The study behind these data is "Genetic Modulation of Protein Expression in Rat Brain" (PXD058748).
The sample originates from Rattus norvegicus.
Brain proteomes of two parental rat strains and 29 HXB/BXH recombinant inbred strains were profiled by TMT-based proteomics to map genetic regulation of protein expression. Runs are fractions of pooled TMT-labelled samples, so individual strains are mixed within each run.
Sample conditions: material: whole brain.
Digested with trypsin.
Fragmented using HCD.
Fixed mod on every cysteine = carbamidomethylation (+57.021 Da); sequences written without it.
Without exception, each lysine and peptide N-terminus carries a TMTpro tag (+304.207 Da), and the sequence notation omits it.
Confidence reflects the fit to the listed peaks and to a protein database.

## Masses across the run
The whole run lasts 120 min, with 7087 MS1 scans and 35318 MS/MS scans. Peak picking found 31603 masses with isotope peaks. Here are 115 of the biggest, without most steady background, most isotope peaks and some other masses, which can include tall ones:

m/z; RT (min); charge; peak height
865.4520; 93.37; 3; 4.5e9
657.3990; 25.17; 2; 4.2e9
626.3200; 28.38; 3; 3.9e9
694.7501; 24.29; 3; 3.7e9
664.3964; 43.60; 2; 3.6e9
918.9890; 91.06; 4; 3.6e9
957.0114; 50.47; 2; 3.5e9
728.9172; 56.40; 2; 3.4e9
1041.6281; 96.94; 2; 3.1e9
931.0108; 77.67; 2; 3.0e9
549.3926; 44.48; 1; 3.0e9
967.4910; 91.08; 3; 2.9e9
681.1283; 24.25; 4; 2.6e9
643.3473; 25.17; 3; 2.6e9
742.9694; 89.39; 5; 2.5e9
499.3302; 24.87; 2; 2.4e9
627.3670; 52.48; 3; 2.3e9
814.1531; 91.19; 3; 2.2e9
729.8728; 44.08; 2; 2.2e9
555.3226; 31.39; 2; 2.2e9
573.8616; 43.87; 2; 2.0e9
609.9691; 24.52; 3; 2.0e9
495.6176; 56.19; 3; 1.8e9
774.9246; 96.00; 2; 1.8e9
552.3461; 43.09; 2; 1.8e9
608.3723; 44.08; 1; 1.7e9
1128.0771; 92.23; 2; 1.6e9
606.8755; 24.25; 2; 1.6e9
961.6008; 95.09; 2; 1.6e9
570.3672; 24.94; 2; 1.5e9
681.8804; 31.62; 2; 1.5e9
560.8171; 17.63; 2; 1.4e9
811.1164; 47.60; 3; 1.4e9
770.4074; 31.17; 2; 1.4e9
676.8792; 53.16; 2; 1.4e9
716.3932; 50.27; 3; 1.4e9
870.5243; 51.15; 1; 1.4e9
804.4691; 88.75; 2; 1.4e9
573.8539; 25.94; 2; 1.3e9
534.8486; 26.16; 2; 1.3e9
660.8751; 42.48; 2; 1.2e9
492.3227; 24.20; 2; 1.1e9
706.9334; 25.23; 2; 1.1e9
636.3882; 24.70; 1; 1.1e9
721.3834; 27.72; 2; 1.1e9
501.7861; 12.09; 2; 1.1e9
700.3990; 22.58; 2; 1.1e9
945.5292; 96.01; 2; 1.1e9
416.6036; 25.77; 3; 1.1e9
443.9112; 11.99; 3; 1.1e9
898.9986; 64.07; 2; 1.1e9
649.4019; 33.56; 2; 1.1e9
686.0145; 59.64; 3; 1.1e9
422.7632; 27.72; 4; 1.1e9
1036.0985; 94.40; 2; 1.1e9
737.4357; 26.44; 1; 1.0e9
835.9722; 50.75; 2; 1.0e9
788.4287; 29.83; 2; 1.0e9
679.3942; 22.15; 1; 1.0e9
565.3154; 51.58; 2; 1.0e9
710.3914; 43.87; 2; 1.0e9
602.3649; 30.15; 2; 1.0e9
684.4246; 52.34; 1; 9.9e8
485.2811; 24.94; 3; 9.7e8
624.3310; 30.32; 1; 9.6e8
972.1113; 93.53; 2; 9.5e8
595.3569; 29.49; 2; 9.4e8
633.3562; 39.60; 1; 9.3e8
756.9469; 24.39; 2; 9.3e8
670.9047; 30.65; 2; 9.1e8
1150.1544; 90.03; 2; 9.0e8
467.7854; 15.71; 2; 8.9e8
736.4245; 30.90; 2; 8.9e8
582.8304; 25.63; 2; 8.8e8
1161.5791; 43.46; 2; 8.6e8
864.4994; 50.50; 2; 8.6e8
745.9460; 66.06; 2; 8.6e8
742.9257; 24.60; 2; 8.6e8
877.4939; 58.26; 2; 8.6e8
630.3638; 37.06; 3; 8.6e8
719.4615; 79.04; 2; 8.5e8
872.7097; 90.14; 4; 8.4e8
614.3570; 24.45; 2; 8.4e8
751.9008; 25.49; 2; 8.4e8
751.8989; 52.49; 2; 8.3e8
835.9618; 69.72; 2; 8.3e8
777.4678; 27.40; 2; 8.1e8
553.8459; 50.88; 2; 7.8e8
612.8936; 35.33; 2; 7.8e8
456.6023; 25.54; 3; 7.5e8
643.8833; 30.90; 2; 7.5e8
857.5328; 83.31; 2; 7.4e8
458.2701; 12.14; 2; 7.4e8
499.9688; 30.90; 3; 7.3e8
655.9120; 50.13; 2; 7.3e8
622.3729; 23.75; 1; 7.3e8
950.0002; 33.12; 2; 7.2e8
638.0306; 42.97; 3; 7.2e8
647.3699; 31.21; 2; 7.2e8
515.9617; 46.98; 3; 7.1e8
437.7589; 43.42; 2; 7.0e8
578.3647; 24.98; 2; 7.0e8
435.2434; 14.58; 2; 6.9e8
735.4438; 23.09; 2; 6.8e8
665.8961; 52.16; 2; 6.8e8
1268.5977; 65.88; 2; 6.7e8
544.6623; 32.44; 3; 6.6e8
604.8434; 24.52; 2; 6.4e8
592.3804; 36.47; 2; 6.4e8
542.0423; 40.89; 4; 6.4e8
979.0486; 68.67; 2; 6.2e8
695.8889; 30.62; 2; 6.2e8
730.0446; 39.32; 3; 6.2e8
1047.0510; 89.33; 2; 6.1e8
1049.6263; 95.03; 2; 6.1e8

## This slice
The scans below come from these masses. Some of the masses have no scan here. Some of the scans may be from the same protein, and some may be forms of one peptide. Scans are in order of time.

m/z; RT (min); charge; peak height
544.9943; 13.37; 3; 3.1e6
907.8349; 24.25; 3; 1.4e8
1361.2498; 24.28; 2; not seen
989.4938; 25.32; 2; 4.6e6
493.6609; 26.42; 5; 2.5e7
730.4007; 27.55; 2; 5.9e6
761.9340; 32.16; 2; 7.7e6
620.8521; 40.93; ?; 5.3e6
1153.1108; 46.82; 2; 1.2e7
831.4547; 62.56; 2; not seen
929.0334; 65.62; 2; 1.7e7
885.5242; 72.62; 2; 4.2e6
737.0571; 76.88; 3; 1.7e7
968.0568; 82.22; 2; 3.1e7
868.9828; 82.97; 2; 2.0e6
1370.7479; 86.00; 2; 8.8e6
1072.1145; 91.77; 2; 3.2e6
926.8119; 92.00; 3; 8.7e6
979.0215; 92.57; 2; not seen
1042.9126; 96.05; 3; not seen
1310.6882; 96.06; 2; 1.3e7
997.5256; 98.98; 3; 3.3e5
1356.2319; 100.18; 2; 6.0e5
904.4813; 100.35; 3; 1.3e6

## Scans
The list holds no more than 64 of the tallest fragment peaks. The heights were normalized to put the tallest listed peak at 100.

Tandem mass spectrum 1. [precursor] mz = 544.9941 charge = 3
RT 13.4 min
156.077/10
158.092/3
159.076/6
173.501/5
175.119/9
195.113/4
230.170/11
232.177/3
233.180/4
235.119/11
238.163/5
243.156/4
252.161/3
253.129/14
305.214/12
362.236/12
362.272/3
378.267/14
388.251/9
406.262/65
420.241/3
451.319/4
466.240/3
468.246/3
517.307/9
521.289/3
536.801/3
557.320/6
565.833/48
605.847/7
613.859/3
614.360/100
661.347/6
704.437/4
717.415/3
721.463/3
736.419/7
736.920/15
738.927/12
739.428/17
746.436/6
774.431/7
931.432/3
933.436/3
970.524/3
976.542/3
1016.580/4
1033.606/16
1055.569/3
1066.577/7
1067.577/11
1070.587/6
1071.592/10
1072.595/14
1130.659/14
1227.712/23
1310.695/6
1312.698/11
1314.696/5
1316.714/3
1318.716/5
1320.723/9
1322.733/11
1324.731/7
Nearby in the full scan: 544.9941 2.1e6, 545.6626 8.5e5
Sequences that fit:
- TPPPSQGKGR (0.99)
Fragment matches: y1-NH3 = 158.092, y1 = 175.119, int(PP) = 195.113, whole tag = 305.214, a1 = 378.267, b1 = 406.262, y7²⁺ = 517.307, y8-NH3²⁺ = 557.320, y8²⁺ = 565.833, y9-NH3²⁺ = 605.847, y9²⁺ = 614.360, y4-NH3 = 704.437, y4 = 721.463, y7-NH3 = 1016.580, y7 = 1033.606, y8 = 1130.659, y9 = 1227.712

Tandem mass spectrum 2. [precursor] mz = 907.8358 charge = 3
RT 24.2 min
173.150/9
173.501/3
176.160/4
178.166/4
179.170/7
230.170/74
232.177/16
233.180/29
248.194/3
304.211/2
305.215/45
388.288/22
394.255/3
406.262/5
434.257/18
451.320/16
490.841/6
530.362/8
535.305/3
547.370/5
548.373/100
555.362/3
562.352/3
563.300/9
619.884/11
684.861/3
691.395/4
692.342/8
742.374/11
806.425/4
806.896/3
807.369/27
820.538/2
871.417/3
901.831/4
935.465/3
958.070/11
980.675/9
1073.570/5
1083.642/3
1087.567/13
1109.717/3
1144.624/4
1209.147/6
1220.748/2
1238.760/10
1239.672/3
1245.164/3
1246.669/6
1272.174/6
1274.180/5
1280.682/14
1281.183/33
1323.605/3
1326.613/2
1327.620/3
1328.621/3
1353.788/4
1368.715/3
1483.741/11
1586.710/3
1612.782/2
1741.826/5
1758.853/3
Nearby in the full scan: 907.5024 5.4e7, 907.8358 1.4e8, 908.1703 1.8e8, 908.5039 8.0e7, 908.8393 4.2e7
Sequences that fit:
- EEEDKEDEEKPK (0.99)
Fragment matches: whole tag = 305.215, a1 = 406.262, b1 = 434.257, y1 = 451.320, y3²⁺ = 490.841, y2-H2O = 530.362, a2 = 535.305, y2 = 548.373, y4²⁺ = 555.362, int(KE) = 562.352, b2 = 563.300, y5²⁺ = 619.884, b6²⁺ = 684.861, int(EEK) = 691.395, b3 = 692.342, b7²⁺ = 742.374, int(EEDK) = 806.425, b8²⁺ = 806.896, b4 = 807.369, b9²⁺ = 871.417, p-H2O³⁺ = 901.831, y8²⁺ = 958.070, y3 = 980.675, b10²⁺ = 1087.567, y4 = 1109.717, y11²⁺ = 1144.624, y5-H2O = 1220.748, y5 = 1238.760, b5 = 1239.672, y6 = 1353.788, b6 = 1368.715, b7 = 1483.741, b8 = 1612.782, b9 = 1741.826

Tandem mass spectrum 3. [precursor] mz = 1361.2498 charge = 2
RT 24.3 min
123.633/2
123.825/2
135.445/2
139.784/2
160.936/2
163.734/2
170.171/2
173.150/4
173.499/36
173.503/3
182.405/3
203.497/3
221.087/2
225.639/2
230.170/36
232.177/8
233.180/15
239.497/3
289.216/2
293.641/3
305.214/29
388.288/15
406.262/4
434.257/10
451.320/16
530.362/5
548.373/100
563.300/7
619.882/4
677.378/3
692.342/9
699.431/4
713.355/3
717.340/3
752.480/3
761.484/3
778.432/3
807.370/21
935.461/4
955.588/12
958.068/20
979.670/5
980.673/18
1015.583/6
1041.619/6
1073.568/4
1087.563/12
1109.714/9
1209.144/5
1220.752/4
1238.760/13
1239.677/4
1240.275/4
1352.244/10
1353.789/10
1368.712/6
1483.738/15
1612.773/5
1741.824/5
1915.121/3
The same neutral mass as scan 2, at another charge and at about the same time. Shared peaks include scan 2's b10²⁺, y1, y2, y3, y4, y5, y6 and y8²⁺.
Sequences that fit:
- EEEDKEDEEKPK (0.99)
Fragment matches: whole tag = 305.214, a1 = 406.262, b1 = 434.257, y1 = 451.320, y2-H2O = 530.362, y2 = 548.373, b2 = 563.300, int(EDK) = 677.378, b3 = 692.342, b4 = 807.370, y8²⁺ = 958.068, y3 = 980.673, y9²⁺ = 1015.583, b10²⁺ = 1087.563, y4 = 1109.714, y5-H2O = 1220.752, y5 = 1238.760, b5 = 1239.677, p-H2O²⁺ = 1352.244, y6 = 1353.789, b6 = 1368.712, b7 = 1483.738, b8 = 1612.773, b9 = 1741.824, y8 = 1915.121

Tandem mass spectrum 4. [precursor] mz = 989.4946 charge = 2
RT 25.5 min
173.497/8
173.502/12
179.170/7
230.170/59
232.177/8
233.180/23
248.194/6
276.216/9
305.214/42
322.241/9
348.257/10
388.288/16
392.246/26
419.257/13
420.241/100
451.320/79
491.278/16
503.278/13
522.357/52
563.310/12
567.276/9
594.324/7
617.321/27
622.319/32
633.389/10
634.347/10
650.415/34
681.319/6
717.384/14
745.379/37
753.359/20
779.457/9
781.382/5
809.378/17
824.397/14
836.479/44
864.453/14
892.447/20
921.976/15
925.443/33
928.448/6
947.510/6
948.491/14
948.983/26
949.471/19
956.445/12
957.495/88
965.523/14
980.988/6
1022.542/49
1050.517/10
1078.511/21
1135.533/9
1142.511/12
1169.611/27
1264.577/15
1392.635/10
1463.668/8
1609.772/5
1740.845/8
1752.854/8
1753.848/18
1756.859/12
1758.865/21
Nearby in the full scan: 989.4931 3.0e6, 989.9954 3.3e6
Sequences that fit:
- DM(ox)NQFGEGEQAK (0.99)
Fragment matches: whole tag = 305.214, a1 = 392.246, b1 = 420.241, y1 = 451.320, b2-CH4SO = 503.278, y2 = 522.357, b2 = 567.276, b3-CH4SO = 617.321, y3-NH3 = 633.389, y3 = 650.415, b3 = 681.319, b4-CH4SO = 745.379, y4 = 779.457, a4 = 781.382, b4 = 809.378, y5 = 836.479, b5-CH4SO = 892.447, a5 = 928.448, y6-H2O = 947.510, y6-NH3 = 948.491, b6-CH4SO = 949.471, b5 = 956.445, p-CH4SO²⁺ = 957.495, y6 = 965.523, p-NH3²⁺ = 980.988, y7 = 1022.542, b7-CH4SO = 1078.511, b8-CH4SO = 1135.533, b7 = 1142.511, y8 = 1169.611, b9-CH4SO = 1264.577, b10-CH4SO = 1392.635, b11-CH4SO = 1463.668

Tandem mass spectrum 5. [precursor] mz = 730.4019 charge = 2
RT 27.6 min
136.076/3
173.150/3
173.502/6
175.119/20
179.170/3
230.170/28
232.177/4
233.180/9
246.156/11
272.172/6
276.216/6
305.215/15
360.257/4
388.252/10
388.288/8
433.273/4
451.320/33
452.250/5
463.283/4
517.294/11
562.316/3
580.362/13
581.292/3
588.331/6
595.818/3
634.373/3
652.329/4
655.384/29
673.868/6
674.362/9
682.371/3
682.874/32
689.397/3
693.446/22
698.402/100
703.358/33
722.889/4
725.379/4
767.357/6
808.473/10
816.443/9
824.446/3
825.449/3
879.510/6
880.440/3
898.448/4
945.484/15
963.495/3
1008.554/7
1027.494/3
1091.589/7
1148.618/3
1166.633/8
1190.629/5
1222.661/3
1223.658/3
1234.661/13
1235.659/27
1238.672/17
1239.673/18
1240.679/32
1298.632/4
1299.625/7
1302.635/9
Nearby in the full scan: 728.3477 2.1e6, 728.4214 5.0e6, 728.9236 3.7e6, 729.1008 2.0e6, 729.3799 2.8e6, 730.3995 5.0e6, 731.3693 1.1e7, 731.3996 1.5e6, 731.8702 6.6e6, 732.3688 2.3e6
Sequences that fit:
- M(ox)EADLEK (0.99)
Fragment matches: whole tag = 305.215, y1 = 451.320, b1 = 452.250, b2-CH4SO = 517.294, y2 = 580.362, b2 = 581.292, b3-CH4SO = 588.331, b3 = 652.329, y3 = 693.446, p-CH4SO²⁺ = 698.402, b4-CH4SO = 703.358, b4 = 767.357, y4 = 808.473, b5-CH4SO = 816.443, y5 = 879.510, b5 = 880.440, b6-CH4SO = 945.484, y6 = 1008.554

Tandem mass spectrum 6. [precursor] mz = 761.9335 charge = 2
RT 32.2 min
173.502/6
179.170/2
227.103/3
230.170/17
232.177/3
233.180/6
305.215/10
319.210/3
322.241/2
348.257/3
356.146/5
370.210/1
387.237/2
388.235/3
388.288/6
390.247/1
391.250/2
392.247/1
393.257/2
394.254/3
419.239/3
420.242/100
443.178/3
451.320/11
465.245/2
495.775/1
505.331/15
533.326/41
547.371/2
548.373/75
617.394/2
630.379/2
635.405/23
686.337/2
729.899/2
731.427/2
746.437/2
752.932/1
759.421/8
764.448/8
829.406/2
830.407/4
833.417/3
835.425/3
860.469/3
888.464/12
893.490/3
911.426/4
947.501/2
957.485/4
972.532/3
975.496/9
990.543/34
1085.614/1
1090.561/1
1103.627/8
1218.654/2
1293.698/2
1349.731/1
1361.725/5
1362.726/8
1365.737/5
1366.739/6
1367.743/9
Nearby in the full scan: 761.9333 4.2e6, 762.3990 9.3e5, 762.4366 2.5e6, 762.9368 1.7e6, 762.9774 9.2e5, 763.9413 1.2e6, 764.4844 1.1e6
Sequences that fit:
- DIPEESPK (0.99)
Fragment matches: int(PE) = 227.103, whole tag = 305.215, int(PEE) = 356.146, a1 = 392.247, b1 = 420.242, int(PEES) = 443.178, y1 = 451.320, y6²⁺ = 495.775, a2 = 505.331, b2 = 533.326, y2 = 548.373, y3-H2O = 617.394, b3 = 630.379, y3 = 635.405, a4 = 731.427, y4-H2O = 746.437, p-H2O²⁺ = 752.932, b4 = 759.421, y4 = 764.448, a5 = 860.469, b5 = 888.464, y5 = 893.490, a6 = 947.501, b6-H2O = 957.485, y6-H2O = 972.532, b6 = 975.496, y6 = 990.543, y7-H2O = 1085.614, y7 = 1103.627

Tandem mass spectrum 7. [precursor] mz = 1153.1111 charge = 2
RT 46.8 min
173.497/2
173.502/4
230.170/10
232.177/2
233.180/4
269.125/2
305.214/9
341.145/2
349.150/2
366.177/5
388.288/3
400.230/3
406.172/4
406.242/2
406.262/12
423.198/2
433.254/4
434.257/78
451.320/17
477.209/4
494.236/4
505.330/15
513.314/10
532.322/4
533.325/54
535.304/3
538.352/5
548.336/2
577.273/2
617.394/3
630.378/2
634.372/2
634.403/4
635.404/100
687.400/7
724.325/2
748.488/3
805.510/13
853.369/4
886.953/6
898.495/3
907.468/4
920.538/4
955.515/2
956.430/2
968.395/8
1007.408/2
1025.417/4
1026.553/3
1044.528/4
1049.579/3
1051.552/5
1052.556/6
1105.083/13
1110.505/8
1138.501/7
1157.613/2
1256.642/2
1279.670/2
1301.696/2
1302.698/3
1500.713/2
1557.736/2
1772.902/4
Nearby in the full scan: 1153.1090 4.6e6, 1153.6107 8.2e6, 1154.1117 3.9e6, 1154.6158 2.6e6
Sequences that fit:
- EVPGPNGATEEDGIPSK (0.99)
Fragment matches: int(GPN) = 269.125, whole tag = 305.214, int(PGPN) = 366.177, a1 = 406.262, int(PGPNG) = 423.198, b1 = 434.257, y1 = 451.320, int(PGPNGA) = 494.236, a2 = 505.330, b2 = 533.325, y2 = 538.352, y3-H2O = 617.394, b3 = 630.378, y3 = 635.404, b4 = 687.400, y4 = 748.488, y5 = 805.510, y15²⁺ = 886.953, b6 = 898.495, y6 = 920.538, b7 = 955.515, b8 = 1026.553, y7 = 1049.579, b10 = 1256.642, y9 = 1279.670, b12 = 1500.713, b13 = 1557.736, y15 = 1772.902

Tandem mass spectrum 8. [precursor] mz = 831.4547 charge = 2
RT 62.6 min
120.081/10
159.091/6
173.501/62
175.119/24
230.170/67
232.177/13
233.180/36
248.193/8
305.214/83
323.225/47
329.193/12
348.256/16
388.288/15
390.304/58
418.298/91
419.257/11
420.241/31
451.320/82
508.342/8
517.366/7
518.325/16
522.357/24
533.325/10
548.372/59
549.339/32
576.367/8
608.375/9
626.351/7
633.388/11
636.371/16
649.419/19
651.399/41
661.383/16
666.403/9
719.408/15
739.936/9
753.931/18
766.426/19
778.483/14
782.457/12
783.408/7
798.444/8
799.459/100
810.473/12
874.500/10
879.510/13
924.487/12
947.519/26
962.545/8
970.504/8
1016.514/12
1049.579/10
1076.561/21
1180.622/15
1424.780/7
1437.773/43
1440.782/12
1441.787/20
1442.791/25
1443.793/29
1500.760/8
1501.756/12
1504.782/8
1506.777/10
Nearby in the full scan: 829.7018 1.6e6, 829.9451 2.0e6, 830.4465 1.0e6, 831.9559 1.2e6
Sequences that fit:
- IMSM(ox)IDEAK (0.99)
Fragment matches: whole tag = 305.214, a1 = 390.304, b1 = 418.298, y1 = 451.320, y2 = 522.357, b2 = 549.339, a3 = 608.375, y3-H2O = 633.388, b3 = 636.371, y3 = 651.399, b4-CH4SO = 719.408, y4 = 766.426, b4 = 783.408, p-CH4SO²⁺ = 799.459, y5 = 879.510, b6-CH4SO = 947.519, y6-CH4SO = 962.545, y7-CH4SO = 1049.579, b7-CH4SO = 1076.561, y8-CH4SO = 1180.622

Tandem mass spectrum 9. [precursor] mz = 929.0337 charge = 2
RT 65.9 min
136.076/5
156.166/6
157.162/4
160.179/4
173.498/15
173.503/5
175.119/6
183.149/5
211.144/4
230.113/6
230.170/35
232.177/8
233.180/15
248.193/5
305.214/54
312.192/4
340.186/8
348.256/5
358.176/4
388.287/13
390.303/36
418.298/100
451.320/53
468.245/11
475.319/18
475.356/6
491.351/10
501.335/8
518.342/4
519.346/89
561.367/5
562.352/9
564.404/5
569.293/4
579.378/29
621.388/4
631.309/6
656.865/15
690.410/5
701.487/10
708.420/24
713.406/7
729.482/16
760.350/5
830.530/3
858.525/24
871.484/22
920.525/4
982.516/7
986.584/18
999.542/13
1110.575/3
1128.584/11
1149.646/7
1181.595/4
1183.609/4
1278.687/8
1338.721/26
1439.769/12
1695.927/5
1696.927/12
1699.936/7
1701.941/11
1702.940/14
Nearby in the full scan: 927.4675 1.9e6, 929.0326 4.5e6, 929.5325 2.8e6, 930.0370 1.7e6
Sequences that fit:
- LTPLEQYEQK (0.99)
Fragment matches: imm Y = 136.076, int(PL-CO) = 183.149, int(PL) = 211.144, whole tag = 305.214, int(TPL) = 312.192, int(PLE) = 340.186, a1 = 390.303, b1 = 418.298, y1 = 451.320, int(PLEQ) = 468.245, a2 = 491.351, b2-H2O = 501.335, b2 = 519.346, y2-H2O = 561.367, y2-NH3 = 562.352, y2 = 579.378, int(PLEQY) = 631.309, y3-H2O = 690.410, a4 = 701.487, y3 = 708.420, b4 = 729.482, int(PLEQYE) = 760.350, a5 = 830.530, b5 = 858.525, y4 = 871.484, p-NH3²⁺ = 920.525, y5-NH3 = 982.516, b6 = 986.584, y5 = 999.542, y6-H2O = 1110.575, y6 = 1128.584, b7 = 1149.646, b8 = 1278.687, y8 = 1338.721, y9 = 1439.769

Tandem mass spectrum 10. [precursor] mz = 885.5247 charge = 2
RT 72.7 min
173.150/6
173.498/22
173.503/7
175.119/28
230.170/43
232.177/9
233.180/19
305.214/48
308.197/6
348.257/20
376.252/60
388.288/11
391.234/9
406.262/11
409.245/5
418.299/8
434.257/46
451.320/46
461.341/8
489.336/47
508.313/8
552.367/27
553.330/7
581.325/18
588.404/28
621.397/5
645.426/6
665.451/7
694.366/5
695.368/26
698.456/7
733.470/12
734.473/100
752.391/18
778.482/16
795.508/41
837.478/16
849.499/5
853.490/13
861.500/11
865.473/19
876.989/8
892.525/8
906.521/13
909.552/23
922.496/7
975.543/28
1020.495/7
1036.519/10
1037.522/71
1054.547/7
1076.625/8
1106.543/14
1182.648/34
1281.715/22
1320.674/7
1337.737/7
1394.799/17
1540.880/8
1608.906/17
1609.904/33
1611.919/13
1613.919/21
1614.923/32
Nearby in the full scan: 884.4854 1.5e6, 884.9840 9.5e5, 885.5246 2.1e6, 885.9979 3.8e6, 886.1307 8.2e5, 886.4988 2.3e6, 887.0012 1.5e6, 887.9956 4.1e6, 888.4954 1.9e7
Sequences that fit:
- ALVGSENPPLTVIR (0.99)
Fragment matches: y1 = 175.119, whole tag = 305.214, int(PPL) = 308.197, a1 = 348.257, b1 = 376.252, int(PPLT) = 409.245, a2 = 461.341, b2 = 489.336, int(PPLTV) = 508.313, b3 = 588.404, int(PPLTVI) = 621.397, b4 = 645.426, y6 = 698.456, y7-NH3 = 778.482, y7 = 795.508, b6 = 861.500, y8-NH3 = 892.525, y8 = 909.552, b7 = 975.543, y11 = 1182.648, y12 = 1281.715, y13 = 1394.799

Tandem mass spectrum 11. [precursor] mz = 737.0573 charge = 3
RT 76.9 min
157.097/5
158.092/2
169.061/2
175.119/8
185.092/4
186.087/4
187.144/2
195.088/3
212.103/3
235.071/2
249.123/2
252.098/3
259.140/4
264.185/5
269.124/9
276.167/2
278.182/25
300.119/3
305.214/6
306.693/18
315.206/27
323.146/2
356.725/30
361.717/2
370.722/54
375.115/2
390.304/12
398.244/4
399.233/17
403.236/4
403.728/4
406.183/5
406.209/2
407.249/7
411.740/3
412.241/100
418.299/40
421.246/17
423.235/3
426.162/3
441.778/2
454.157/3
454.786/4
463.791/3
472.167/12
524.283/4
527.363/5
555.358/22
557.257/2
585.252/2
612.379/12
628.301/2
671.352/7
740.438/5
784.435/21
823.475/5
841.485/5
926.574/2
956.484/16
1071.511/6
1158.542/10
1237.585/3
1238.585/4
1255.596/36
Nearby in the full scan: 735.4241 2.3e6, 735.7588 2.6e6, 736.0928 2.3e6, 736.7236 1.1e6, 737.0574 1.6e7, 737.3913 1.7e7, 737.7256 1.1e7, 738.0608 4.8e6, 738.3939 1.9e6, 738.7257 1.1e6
Sequences that fit:
- IHGQTIPSDGDIFTFTR (0.99)
Fragment matches: int(PS-CO) = 157.097, y1-NH3 = 158.092, y1 = 175.119, int(PS) = 185.092, int(GQ) = 186.087, int(HG) = 195.088, int(FT) = 249.123, y2-NH3 = 259.140, y2 = 276.167, b2²⁺ = 278.182, int(PSD) = 300.119, whole tag = 305.214, b3²⁺ = 306.693, int(HGQ) = 323.146, b4-H2O²⁺ = 361.717, b4²⁺ = 370.722, int(SDGD) = 375.115, a1 = 390.304, y3-NH3 = 406.209, b5-H2O²⁺ = 412.241, b1 = 418.299, b5²⁺ = 421.246, y3 = 423.235, int(PSDGD) = 472.167, y4 = 524.283, a2 = 527.363, b2 = 555.358, int(PSDGDI) = 585.252, b3 = 612.379, y11²⁺ = 628.301, y5 = 671.352, b4 = 740.438, y6 = 784.435, b5-H2O = 823.475, b5 = 841.485, y8 = 956.484, y9 = 1071.511, y10 = 1158.542, y11-H2O = 1237.585, y11-H2O iso1 = 1238.585, y11 = 1255.596

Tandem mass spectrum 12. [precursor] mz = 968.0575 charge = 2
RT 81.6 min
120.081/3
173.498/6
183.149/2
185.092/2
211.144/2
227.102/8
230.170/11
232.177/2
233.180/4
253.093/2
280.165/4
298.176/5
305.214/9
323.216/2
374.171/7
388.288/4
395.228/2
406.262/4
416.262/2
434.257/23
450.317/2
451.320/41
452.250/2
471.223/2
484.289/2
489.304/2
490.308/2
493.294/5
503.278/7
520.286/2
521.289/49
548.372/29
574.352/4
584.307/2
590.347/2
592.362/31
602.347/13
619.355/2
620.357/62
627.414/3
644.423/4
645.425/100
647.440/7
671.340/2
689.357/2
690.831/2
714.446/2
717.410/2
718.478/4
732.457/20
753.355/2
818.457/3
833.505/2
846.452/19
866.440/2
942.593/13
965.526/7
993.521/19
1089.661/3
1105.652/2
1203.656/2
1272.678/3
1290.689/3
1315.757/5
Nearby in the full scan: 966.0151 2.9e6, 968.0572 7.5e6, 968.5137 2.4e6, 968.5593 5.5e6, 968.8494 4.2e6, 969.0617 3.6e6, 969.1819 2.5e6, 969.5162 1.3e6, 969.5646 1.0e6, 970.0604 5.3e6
Sequences that fit:
- ESVPEFPLSPPK (0.99)
Fragment matches: imm F = 120.081, int(PL-CO) = 183.149, int(SP) = 185.092, int(PL) = 211.144, int(PE) = 227.102, int(PLS-H2O) = 280.165, int(PLS) = 298.176, whole tag = 305.214, int(PEF) = 374.171, int(PLSP) = 395.228, a1 = 406.262, b1 = 434.257, y1 = 451.320, int(PEFP) = 471.223, a2 = 493.294, b2-H2O = 503.278, b2 = 521.289, y2 = 548.372, int(PEFPL) = 584.307, a3 = 592.362, b3-H2O = 602.347, b3 = 620.357, y3-H2O = 627.414, y3 = 645.425, int(PEFPLS) = 671.340, y4-H2O = 714.446, b4 = 717.410, y4 = 732.457, a5 = 818.457, b5 = 846.452, y6 = 942.593, a6 = 965.526, b6 = 993.521, y7 = 1089.661, b8 = 1203.656, b9-H2O = 1272.678, b9 = 1290.689, y9 = 1315.757

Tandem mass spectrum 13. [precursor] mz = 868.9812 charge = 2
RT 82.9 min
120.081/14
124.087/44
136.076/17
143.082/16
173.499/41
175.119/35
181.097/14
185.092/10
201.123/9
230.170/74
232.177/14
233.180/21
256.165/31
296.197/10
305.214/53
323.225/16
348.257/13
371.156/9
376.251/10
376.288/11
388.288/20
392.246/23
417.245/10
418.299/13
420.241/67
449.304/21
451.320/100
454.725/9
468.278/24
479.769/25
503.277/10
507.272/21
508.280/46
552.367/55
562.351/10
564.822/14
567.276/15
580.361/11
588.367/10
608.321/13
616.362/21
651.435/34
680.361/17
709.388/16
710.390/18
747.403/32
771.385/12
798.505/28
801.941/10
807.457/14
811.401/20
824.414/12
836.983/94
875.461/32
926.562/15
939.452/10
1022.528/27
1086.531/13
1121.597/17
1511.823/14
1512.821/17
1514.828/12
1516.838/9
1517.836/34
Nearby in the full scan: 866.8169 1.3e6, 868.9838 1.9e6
Sequences that fit:
- DM(ox)LMQFVTK (0.99)
Fragment matches: imm F = 120.081, whole tag = 305.214, a1 = 392.246, b1 = 420.241, y1 = 451.320, b2-CH4SO = 503.277, y2 = 552.367, b2 = 567.276, b3-CH4SO = 616.362, y3 = 651.435, b3 = 680.361, b4-CH4SO = 747.403, y4 = 798.505, b4 = 811.401, p-CH4SO²⁺ = 836.983, b5-CH4SO = 875.461, y5 = 926.562, b5 = 939.452, b6-CH4SO = 1022.528, b6 = 1086.531, b7-CH4SO = 1121.597

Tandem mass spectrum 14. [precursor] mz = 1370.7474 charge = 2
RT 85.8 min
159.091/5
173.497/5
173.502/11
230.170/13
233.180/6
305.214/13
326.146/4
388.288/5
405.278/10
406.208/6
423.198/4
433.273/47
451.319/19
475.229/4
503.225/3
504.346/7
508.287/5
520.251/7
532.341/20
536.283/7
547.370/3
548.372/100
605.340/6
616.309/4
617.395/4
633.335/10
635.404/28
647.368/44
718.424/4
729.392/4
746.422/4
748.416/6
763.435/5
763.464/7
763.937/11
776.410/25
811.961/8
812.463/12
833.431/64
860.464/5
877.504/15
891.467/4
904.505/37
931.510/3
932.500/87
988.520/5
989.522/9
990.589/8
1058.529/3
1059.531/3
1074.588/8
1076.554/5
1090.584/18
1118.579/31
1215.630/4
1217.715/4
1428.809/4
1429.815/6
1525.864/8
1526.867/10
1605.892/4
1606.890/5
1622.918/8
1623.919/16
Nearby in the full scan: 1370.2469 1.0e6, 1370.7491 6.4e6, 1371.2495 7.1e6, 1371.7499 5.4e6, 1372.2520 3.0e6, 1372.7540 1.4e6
Sequences that fit:
- QVDEGVWPPPNNLLNQSPK (0.99)
Fragment matches: imm W = 159.091, whole tag = 305.214, int(PNN) = 326.146, a1 = 405.278, int(PPPN) = 406.208, int(PPNN) = 423.198, b1 = 433.273, y1 = 451.319, a2 = 504.346, int(PPPNN) = 520.251, b2 = 532.341, int(PPNNL) = 536.283, y2 = 548.372, y3-H2O = 617.395, int(PPPNNL) = 633.335, y3 = 635.404, b3 = 647.368, a4 = 748.416, y11²⁺ = 763.435, y4 = 763.464, b4 = 776.410, y12²⁺ = 811.961, y12²⁺ iso1 = 812.463, b5 = 833.431, y5 = 877.504, a6 = 904.505, b6 = 932.500, y6 = 990.589, a7 = 1090.584, b7 = 1118.579, b8 = 1215.630, y8 = 1217.715, y10 = 1428.809, y10 iso1 = 1429.815, y11 = 1525.864, y11 iso1 = 1526.867, y12-NH3 = 1605.892, y12-NH3 iso1 = 1606.890, y12 = 1622.918

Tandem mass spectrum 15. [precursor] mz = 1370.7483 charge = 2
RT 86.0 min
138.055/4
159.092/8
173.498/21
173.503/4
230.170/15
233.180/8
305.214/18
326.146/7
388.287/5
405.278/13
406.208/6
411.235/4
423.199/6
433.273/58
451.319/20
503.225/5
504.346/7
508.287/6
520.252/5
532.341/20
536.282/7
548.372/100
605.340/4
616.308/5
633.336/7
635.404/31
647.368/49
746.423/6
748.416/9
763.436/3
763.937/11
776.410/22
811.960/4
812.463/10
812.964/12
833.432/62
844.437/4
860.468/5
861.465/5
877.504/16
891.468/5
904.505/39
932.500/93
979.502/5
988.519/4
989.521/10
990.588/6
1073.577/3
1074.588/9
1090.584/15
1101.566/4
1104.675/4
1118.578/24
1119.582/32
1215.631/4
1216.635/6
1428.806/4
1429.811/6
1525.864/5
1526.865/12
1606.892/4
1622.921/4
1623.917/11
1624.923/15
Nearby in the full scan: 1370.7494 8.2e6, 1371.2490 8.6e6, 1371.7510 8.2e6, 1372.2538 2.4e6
The same precursor as scan 14 and at about the same time. Recurring here: that scan's y3, y5, y6, y10, y11, y11²⁺, y12 and y12²⁺.
Sequences that fit:
- QVDEGVWPPPNNLLNQSPK (0.99)
Fragment matches: imm W = 159.092, whole tag = 305.214, int(PNN) = 326.146, a1 = 405.278, int(PPPN) = 406.208, int(PPNN) = 423.199, b1 = 433.273, y1 = 451.319, a2 = 504.346, int(PPPNN) = 520.252, b2 = 532.341, int(PPNNL) = 536.282, y2 = 548.372, int(PPPNNL) = 633.336, y3 = 635.404, b3 = 647.368, a4 = 748.416, y11²⁺ = 763.436, b4 = 776.410, y12²⁺ = 811.960, b5 = 833.432, y5 = 877.504, a6 = 904.505, b6 = 932.500, y6 = 990.588, a7 = 1090.584, b7 = 1118.578, b7 iso1 = 1119.582, b8 = 1215.631, b8 iso1 = 1216.635, y10 = 1428.806, y10 iso1 = 1429.811, y11 = 1525.864, y12 = 1622.921

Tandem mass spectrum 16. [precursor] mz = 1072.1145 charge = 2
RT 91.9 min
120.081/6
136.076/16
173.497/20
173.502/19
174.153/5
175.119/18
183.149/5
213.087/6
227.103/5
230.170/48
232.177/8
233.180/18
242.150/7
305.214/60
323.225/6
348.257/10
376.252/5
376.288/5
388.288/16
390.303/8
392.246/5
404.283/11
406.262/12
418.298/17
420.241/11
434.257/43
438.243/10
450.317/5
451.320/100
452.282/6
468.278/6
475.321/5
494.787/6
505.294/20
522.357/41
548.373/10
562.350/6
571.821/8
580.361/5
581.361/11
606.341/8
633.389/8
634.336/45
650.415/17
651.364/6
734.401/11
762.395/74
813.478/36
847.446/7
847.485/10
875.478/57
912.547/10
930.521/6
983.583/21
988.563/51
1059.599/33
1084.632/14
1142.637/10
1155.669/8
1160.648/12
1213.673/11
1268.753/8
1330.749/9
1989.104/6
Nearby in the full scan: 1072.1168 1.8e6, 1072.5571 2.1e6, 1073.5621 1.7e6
Sequences that fit:
- EAEQILATAVYQAK (0.99)
Fragment matches: imm Y = 136.076, int(QI) = 242.150, whole tag = 305.214, a1 = 406.262, b1 = 434.257, y1 = 451.320, b2 = 505.294, y2 = 522.357, a3 = 606.341, y3-NH3 = 633.389, b3 = 634.336, y3 = 650.415, a4 = 734.401, b4 = 762.395, y4 = 813.478, a5 = 847.485, b5 = 875.478, y5 = 912.547, y6 = 983.583, b6 = 988.563, b7 = 1059.599, y7 = 1084.632, b8-H2O = 1142.637, y8 = 1155.669, b8 = 1160.648, b9-H2O = 1213.673, y9 = 1268.753, b10 = 1330.749

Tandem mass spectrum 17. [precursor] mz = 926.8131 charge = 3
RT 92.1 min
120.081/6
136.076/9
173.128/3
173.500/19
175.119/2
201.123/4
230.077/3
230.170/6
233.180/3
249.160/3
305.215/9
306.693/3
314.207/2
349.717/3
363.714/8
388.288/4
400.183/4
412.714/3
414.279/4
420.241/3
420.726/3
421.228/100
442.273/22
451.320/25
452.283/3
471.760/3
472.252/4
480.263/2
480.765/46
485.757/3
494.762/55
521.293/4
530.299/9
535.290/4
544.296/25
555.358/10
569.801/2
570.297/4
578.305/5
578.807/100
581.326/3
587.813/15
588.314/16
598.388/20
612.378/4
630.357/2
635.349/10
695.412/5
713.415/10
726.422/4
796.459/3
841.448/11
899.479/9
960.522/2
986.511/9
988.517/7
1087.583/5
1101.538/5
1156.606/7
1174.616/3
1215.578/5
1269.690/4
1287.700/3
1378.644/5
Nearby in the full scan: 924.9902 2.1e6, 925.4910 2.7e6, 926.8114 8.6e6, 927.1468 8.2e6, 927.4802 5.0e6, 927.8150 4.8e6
Sequences that fit:
- HLGNDFVSIIYNDSGEDFK (0.99)
Fragment matches: imm F = 120.081, imm Y = 136.076, int(SI-CO) = 173.128, int(SI) = 201.123, int(ND) = 230.077, whole tag = 305.215, b3²⁺ = 306.693, int(SII) = 314.207, b4²⁺ = 363.714, int(LGND) = 400.183, b5-NH3²⁺ = 412.714, a1 = 414.279, b5²⁺ = 421.228, b1 = 442.273, y1 = 451.320, b6-H2O²⁺ = 485.757, b6²⁺ = 494.762, b7-H2O²⁺ = 535.290, b7²⁺ = 544.296, b2 = 555.358, b8-H2O²⁺ = 578.807, b8²⁺ = 587.813, b8²⁺ iso1 = 588.314, y2 = 598.388, b3 = 612.378, b9-H2O²⁺ = 635.349, y3 = 713.415, b4 = 726.422, b5 = 841.448, y5 = 899.479, a6 = 960.522, y6 = 986.511, b6 = 988.517, b7 = 1087.583, y7 = 1101.538, b8-H2O = 1156.606, b8 = 1174.616, y8 = 1215.578, b9-H2O = 1269.690, b9 = 1287.700, y9 = 1378.644

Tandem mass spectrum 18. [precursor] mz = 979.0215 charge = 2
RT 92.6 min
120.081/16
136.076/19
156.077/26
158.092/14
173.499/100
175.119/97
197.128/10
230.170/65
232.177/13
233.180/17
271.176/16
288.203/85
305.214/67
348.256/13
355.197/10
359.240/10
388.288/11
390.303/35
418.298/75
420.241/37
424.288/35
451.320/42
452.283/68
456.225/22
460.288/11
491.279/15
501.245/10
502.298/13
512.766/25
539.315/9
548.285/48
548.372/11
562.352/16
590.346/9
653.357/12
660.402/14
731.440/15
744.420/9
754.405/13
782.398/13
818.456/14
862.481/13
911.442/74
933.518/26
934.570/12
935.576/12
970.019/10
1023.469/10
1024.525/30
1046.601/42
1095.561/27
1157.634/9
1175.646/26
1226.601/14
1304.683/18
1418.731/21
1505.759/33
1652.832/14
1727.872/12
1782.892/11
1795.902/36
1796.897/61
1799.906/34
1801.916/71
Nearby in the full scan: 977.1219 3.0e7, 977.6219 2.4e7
Sequences that fit:
- FSNEEIAMATVTALR (0.99)
Fragment matches: imm F = 120.081, y1-NH3 = 158.092, y1 = 175.119, y2-NH3 = 271.176, y2 = 288.203, whole tag = 305.214, y3 = 359.240, a1 = 424.288, b1 = 452.283, y4 = 460.288, b2 = 539.315, b3 = 653.357, y6 = 660.402, y7 = 731.440, a4 = 754.405, b4 = 782.398, y8 = 862.481, b5 = 911.442, y9 = 933.518, p-H2O²⁺ = 970.019, b6 = 1024.525, y10 = 1046.601, b7 = 1095.561, y11-H2O = 1157.634, y11 = 1175.646, b8 = 1226.601, y12 = 1304.683, y13 = 1418.731, y14 = 1505.759

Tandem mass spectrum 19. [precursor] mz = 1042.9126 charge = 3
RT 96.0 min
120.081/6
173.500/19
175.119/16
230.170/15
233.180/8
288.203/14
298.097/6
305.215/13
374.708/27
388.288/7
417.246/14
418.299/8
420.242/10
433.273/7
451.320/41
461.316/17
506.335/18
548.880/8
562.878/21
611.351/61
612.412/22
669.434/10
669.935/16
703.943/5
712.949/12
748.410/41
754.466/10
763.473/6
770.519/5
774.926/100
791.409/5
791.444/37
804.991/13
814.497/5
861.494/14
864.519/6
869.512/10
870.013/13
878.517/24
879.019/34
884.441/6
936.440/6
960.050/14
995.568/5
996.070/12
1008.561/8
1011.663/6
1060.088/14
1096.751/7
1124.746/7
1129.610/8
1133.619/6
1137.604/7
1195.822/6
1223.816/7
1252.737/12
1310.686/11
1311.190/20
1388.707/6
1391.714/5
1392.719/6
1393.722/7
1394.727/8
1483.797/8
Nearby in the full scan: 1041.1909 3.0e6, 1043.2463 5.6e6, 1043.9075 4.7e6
Sequences that fit:
- RPLVLQLVNSTTEYAEFLHCK (0.99)
Fragment matches: imm F = 120.081, int(HC) = 298.097, whole tag = 305.215, y3²⁺ = 374.708, y1 = 451.320, b1 = 461.316, b6²⁺ = 506.335, b7²⁺ = 562.878, y2 = 611.351, b8²⁺ = 612.412, b9²⁺ = 669.434, b9²⁺ iso1 = 669.935, b10-H2O²⁺ = 703.943, b10²⁺ = 712.949, y3 = 748.410, b11-H2O²⁺ = 754.466, b11²⁺ = 763.473, b4 = 770.519, b12-H2O²⁺ = 804.991, y4 = 861.494, b13-H2O²⁺ = 869.512, b13-NH3²⁺ = 870.013, b13²⁺ = 878.517, b13²⁺ iso1 = 879.019, b14²⁺ = 960.050, b15²⁺ = 995.568, b15²⁺ iso1 = 996.070, y5 = 1008.561, b6 = 1011.663, b16²⁺ = 1060.088, a7 = 1096.751, b7 = 1124.746, b17²⁺ = 1133.619, y6 = 1137.604, a8 = 1195.822, b8 = 1223.816

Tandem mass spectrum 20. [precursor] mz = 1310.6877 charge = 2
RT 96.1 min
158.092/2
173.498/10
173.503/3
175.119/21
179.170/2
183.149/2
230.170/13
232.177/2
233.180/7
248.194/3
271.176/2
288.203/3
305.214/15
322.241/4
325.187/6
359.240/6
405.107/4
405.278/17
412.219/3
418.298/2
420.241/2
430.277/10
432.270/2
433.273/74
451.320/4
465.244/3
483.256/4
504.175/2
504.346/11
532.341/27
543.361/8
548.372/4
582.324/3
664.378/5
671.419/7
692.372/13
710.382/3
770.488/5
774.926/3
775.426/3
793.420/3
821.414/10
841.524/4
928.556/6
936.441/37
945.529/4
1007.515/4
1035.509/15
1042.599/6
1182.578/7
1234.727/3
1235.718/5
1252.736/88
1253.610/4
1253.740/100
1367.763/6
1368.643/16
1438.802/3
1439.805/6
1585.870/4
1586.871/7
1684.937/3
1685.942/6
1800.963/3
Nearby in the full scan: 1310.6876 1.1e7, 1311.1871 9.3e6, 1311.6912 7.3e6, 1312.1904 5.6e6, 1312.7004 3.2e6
Sequences that fit:
- QVCEDVFADPLNSAVQLAALR (0.99)
Fragment matches: y1-NH3 = 158.092, y1 = 175.119, y2-NH3 = 271.176, y2 = 288.203, whole tag = 305.214, int(PLN) = 325.187, y3 = 359.240, int(CED) = 405.107, a1 = 405.278, int(PLNS) = 412.219, y4 = 430.277, b1 = 433.273, int(PLNSA) = 483.256, int(VCED) = 504.175, a2 = 504.346, b2 = 532.341, y5 = 543.361, int(PLNSAV) = 582.324, a3 = 664.378, y6 = 671.419, b3 = 692.372, y7 = 770.488, a4 = 793.420, b4 = 821.414, y8 = 841.524, y9 = 928.556, b5 = 936.441, a6 = 1007.515, b6 = 1035.509, y10 = 1042.599, b7 = 1182.578, y12-H2O = 1234.727, y12-NH3 = 1235.718, y12 = 1252.736, b8 = 1253.610, y12 iso1 = 1253.740, y13 = 1367.763, b9 = 1368.643, y14 = 1438.802, y15 = 1585.870, y16 = 1684.937

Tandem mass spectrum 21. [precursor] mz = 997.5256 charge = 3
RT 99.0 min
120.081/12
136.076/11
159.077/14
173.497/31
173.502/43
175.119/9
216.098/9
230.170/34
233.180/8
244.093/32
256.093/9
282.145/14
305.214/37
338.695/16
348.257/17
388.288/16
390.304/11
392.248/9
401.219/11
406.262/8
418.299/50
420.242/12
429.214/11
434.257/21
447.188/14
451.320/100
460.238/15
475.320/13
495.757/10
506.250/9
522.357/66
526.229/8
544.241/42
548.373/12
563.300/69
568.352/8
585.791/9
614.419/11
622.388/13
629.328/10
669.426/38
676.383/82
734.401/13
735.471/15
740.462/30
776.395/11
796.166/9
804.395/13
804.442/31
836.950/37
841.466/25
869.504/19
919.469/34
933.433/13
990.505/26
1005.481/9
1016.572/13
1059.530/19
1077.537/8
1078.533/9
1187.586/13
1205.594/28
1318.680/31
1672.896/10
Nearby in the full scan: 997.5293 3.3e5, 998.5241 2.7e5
Sequences that fit:
- EEIQDASQLPPSFDLFEAFAK (0.99)
Fragment matches: imm F = 120.081, int(AS) = 159.077, int(SQ) = 216.098, int(QD) = 244.093, int(PPS) = 282.145, whole tag = 305.214, a1 = 406.262, int(PPSF) = 429.214, b1 = 434.257, int(PSFD) = 447.188, y1 = 451.320, y2 = 522.357, int(PPSFD) = 544.241, b2 = 563.300, y3 = 669.426, b3 = 676.383, y4 = 740.462, b4 = 804.442, y12²⁺ = 836.950, y5 = 869.504, b5 = 919.469, b6 = 990.505, y6 = 1016.572, b7-H2O = 1059.530, b7 = 1077.537, b7 iso1 = 1078.533, b8-H2O = 1187.586, b8 = 1205.594, b9 = 1318.680, y12 = 1672.896

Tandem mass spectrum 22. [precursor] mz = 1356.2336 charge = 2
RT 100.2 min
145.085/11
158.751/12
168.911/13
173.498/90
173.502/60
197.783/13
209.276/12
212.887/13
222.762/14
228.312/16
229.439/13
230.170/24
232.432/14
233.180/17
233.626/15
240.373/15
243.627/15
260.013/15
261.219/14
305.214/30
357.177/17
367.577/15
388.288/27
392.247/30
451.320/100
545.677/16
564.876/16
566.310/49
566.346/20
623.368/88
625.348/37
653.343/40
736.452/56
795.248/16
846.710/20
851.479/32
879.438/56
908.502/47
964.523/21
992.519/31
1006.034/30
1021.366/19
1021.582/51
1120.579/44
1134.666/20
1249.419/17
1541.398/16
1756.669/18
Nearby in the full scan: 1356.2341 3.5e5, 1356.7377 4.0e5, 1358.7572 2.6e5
Sequences that fit:
- SSSSPELQTLQDILGDLGDK (0.99)
Fragment matches: whole tag = 305.214, int(LQD) = 357.177, b1 = 392.247, y1 = 451.320, b3 = 566.310, y2 = 566.346, y3 = 623.368, a4 = 625.348, b4 = 653.343, y4 = 736.452, y5 = 851.479, b6 = 879.438, y6 = 908.502, a7 = 964.523, b7 = 992.519, y7 = 1021.582, b8 = 1120.579, y8 = 1134.666

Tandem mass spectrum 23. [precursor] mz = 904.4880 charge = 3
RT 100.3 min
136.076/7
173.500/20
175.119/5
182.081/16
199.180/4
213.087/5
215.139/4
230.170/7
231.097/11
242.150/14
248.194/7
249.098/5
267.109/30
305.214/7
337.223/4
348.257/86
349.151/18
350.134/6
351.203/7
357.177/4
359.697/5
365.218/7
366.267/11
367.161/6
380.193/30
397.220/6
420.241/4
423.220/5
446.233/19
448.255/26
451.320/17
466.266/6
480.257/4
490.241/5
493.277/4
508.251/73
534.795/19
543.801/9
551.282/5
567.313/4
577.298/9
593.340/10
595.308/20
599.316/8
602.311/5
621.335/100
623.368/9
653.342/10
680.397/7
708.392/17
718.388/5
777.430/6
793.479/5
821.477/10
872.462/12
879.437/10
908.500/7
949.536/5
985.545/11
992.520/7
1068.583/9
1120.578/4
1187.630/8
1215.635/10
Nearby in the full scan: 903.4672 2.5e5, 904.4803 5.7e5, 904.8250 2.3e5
The same neutral mass as scan 22, in a different charge state and at about the same time. The peaks in common include scan 22's b4, b6, b7, b8, y1, y3 and y6.
Sequences that fit:
- SSSSPELQTLQDILGDLGDK (0.90)
Fragment matches: whole tag = 305.214, y1 = 451.320, y3 = 623.368, b4 = 653.342, b6 = 879.437, y6 = 908.500, b7 = 992.520, b8 = 1120.578

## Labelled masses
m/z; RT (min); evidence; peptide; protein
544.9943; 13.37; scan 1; TPPPSQGKGR; Mbp
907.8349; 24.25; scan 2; EEEDKEDEEKPK; Hsp90ab1
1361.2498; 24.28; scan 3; EEEDKEDEEKPK; Hsp90ab1
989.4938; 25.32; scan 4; DM(ox)NQFGEGEQAK; Hdlbp
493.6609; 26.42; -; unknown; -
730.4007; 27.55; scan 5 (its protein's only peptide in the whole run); M(ox)EADLEK; Qars1 (rests on one peptide)
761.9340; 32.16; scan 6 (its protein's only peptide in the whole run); DIPEESPK; Gnl3 (rests on one peptide)
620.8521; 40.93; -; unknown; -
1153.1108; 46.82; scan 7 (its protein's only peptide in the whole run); EVPGPNGATEEDGIPSK; Pcyt1a (rests on one peptide)
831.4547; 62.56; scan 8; IMSM(ox)IDEAK; Apoa1
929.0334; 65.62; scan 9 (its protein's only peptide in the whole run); LTPLEQYEQK; Aplp1 (rests on one peptide)
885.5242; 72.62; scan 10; ALVGSENPPLTVIR; Iqgap2
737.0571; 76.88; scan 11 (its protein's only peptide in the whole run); IHGQTIPSDGDIFTFTR; Aldh1a1 (rests on one peptide)
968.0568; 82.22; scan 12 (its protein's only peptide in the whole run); ESVPEFPLSPPK; Stmn1 (rests on one peptide)
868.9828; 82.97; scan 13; DM(ox)LMQFVTK; Dnm1
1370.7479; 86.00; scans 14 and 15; QVDEGVWPPPNNLLNQSPK; Srcin1
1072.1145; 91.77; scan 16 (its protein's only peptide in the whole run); EAEQILATAVYQAK; Med4 (rests on one peptide)
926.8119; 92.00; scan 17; HLGNDFVSIIYNDSGEDFK; Tsc2
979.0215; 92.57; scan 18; FSNEEIAMATVTALR; Aldoa
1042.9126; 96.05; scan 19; RPLVLQLVNSTTEYAEFLHCK; Dnm1
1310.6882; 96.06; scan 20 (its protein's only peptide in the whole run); QVCEDVFADPLNSAVQLAALR; Armc10 (rests on one peptide)
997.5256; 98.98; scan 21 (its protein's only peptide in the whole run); EEIQDASQLPPSFDLFEAFAK; Smyd3 (rests on one peptide)
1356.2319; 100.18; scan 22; SSSSPELQTLQDILGDLGDK; Tsc2
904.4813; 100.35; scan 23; SSSSPELQTLQDILGDLGDK; Tsc2

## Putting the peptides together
- Scans 13 and 19: 2 peptides of Dynamin-1 (Dnm1, P21575). These scans cover residues 67-87 and 158-166 of its 864 residues.
- Scans 17, 22 and 23: 2 peptides of Tuberin (Tsc2, P49816). These scans cover residues 1387-1406 and 1642-1660 of its 1809 residues.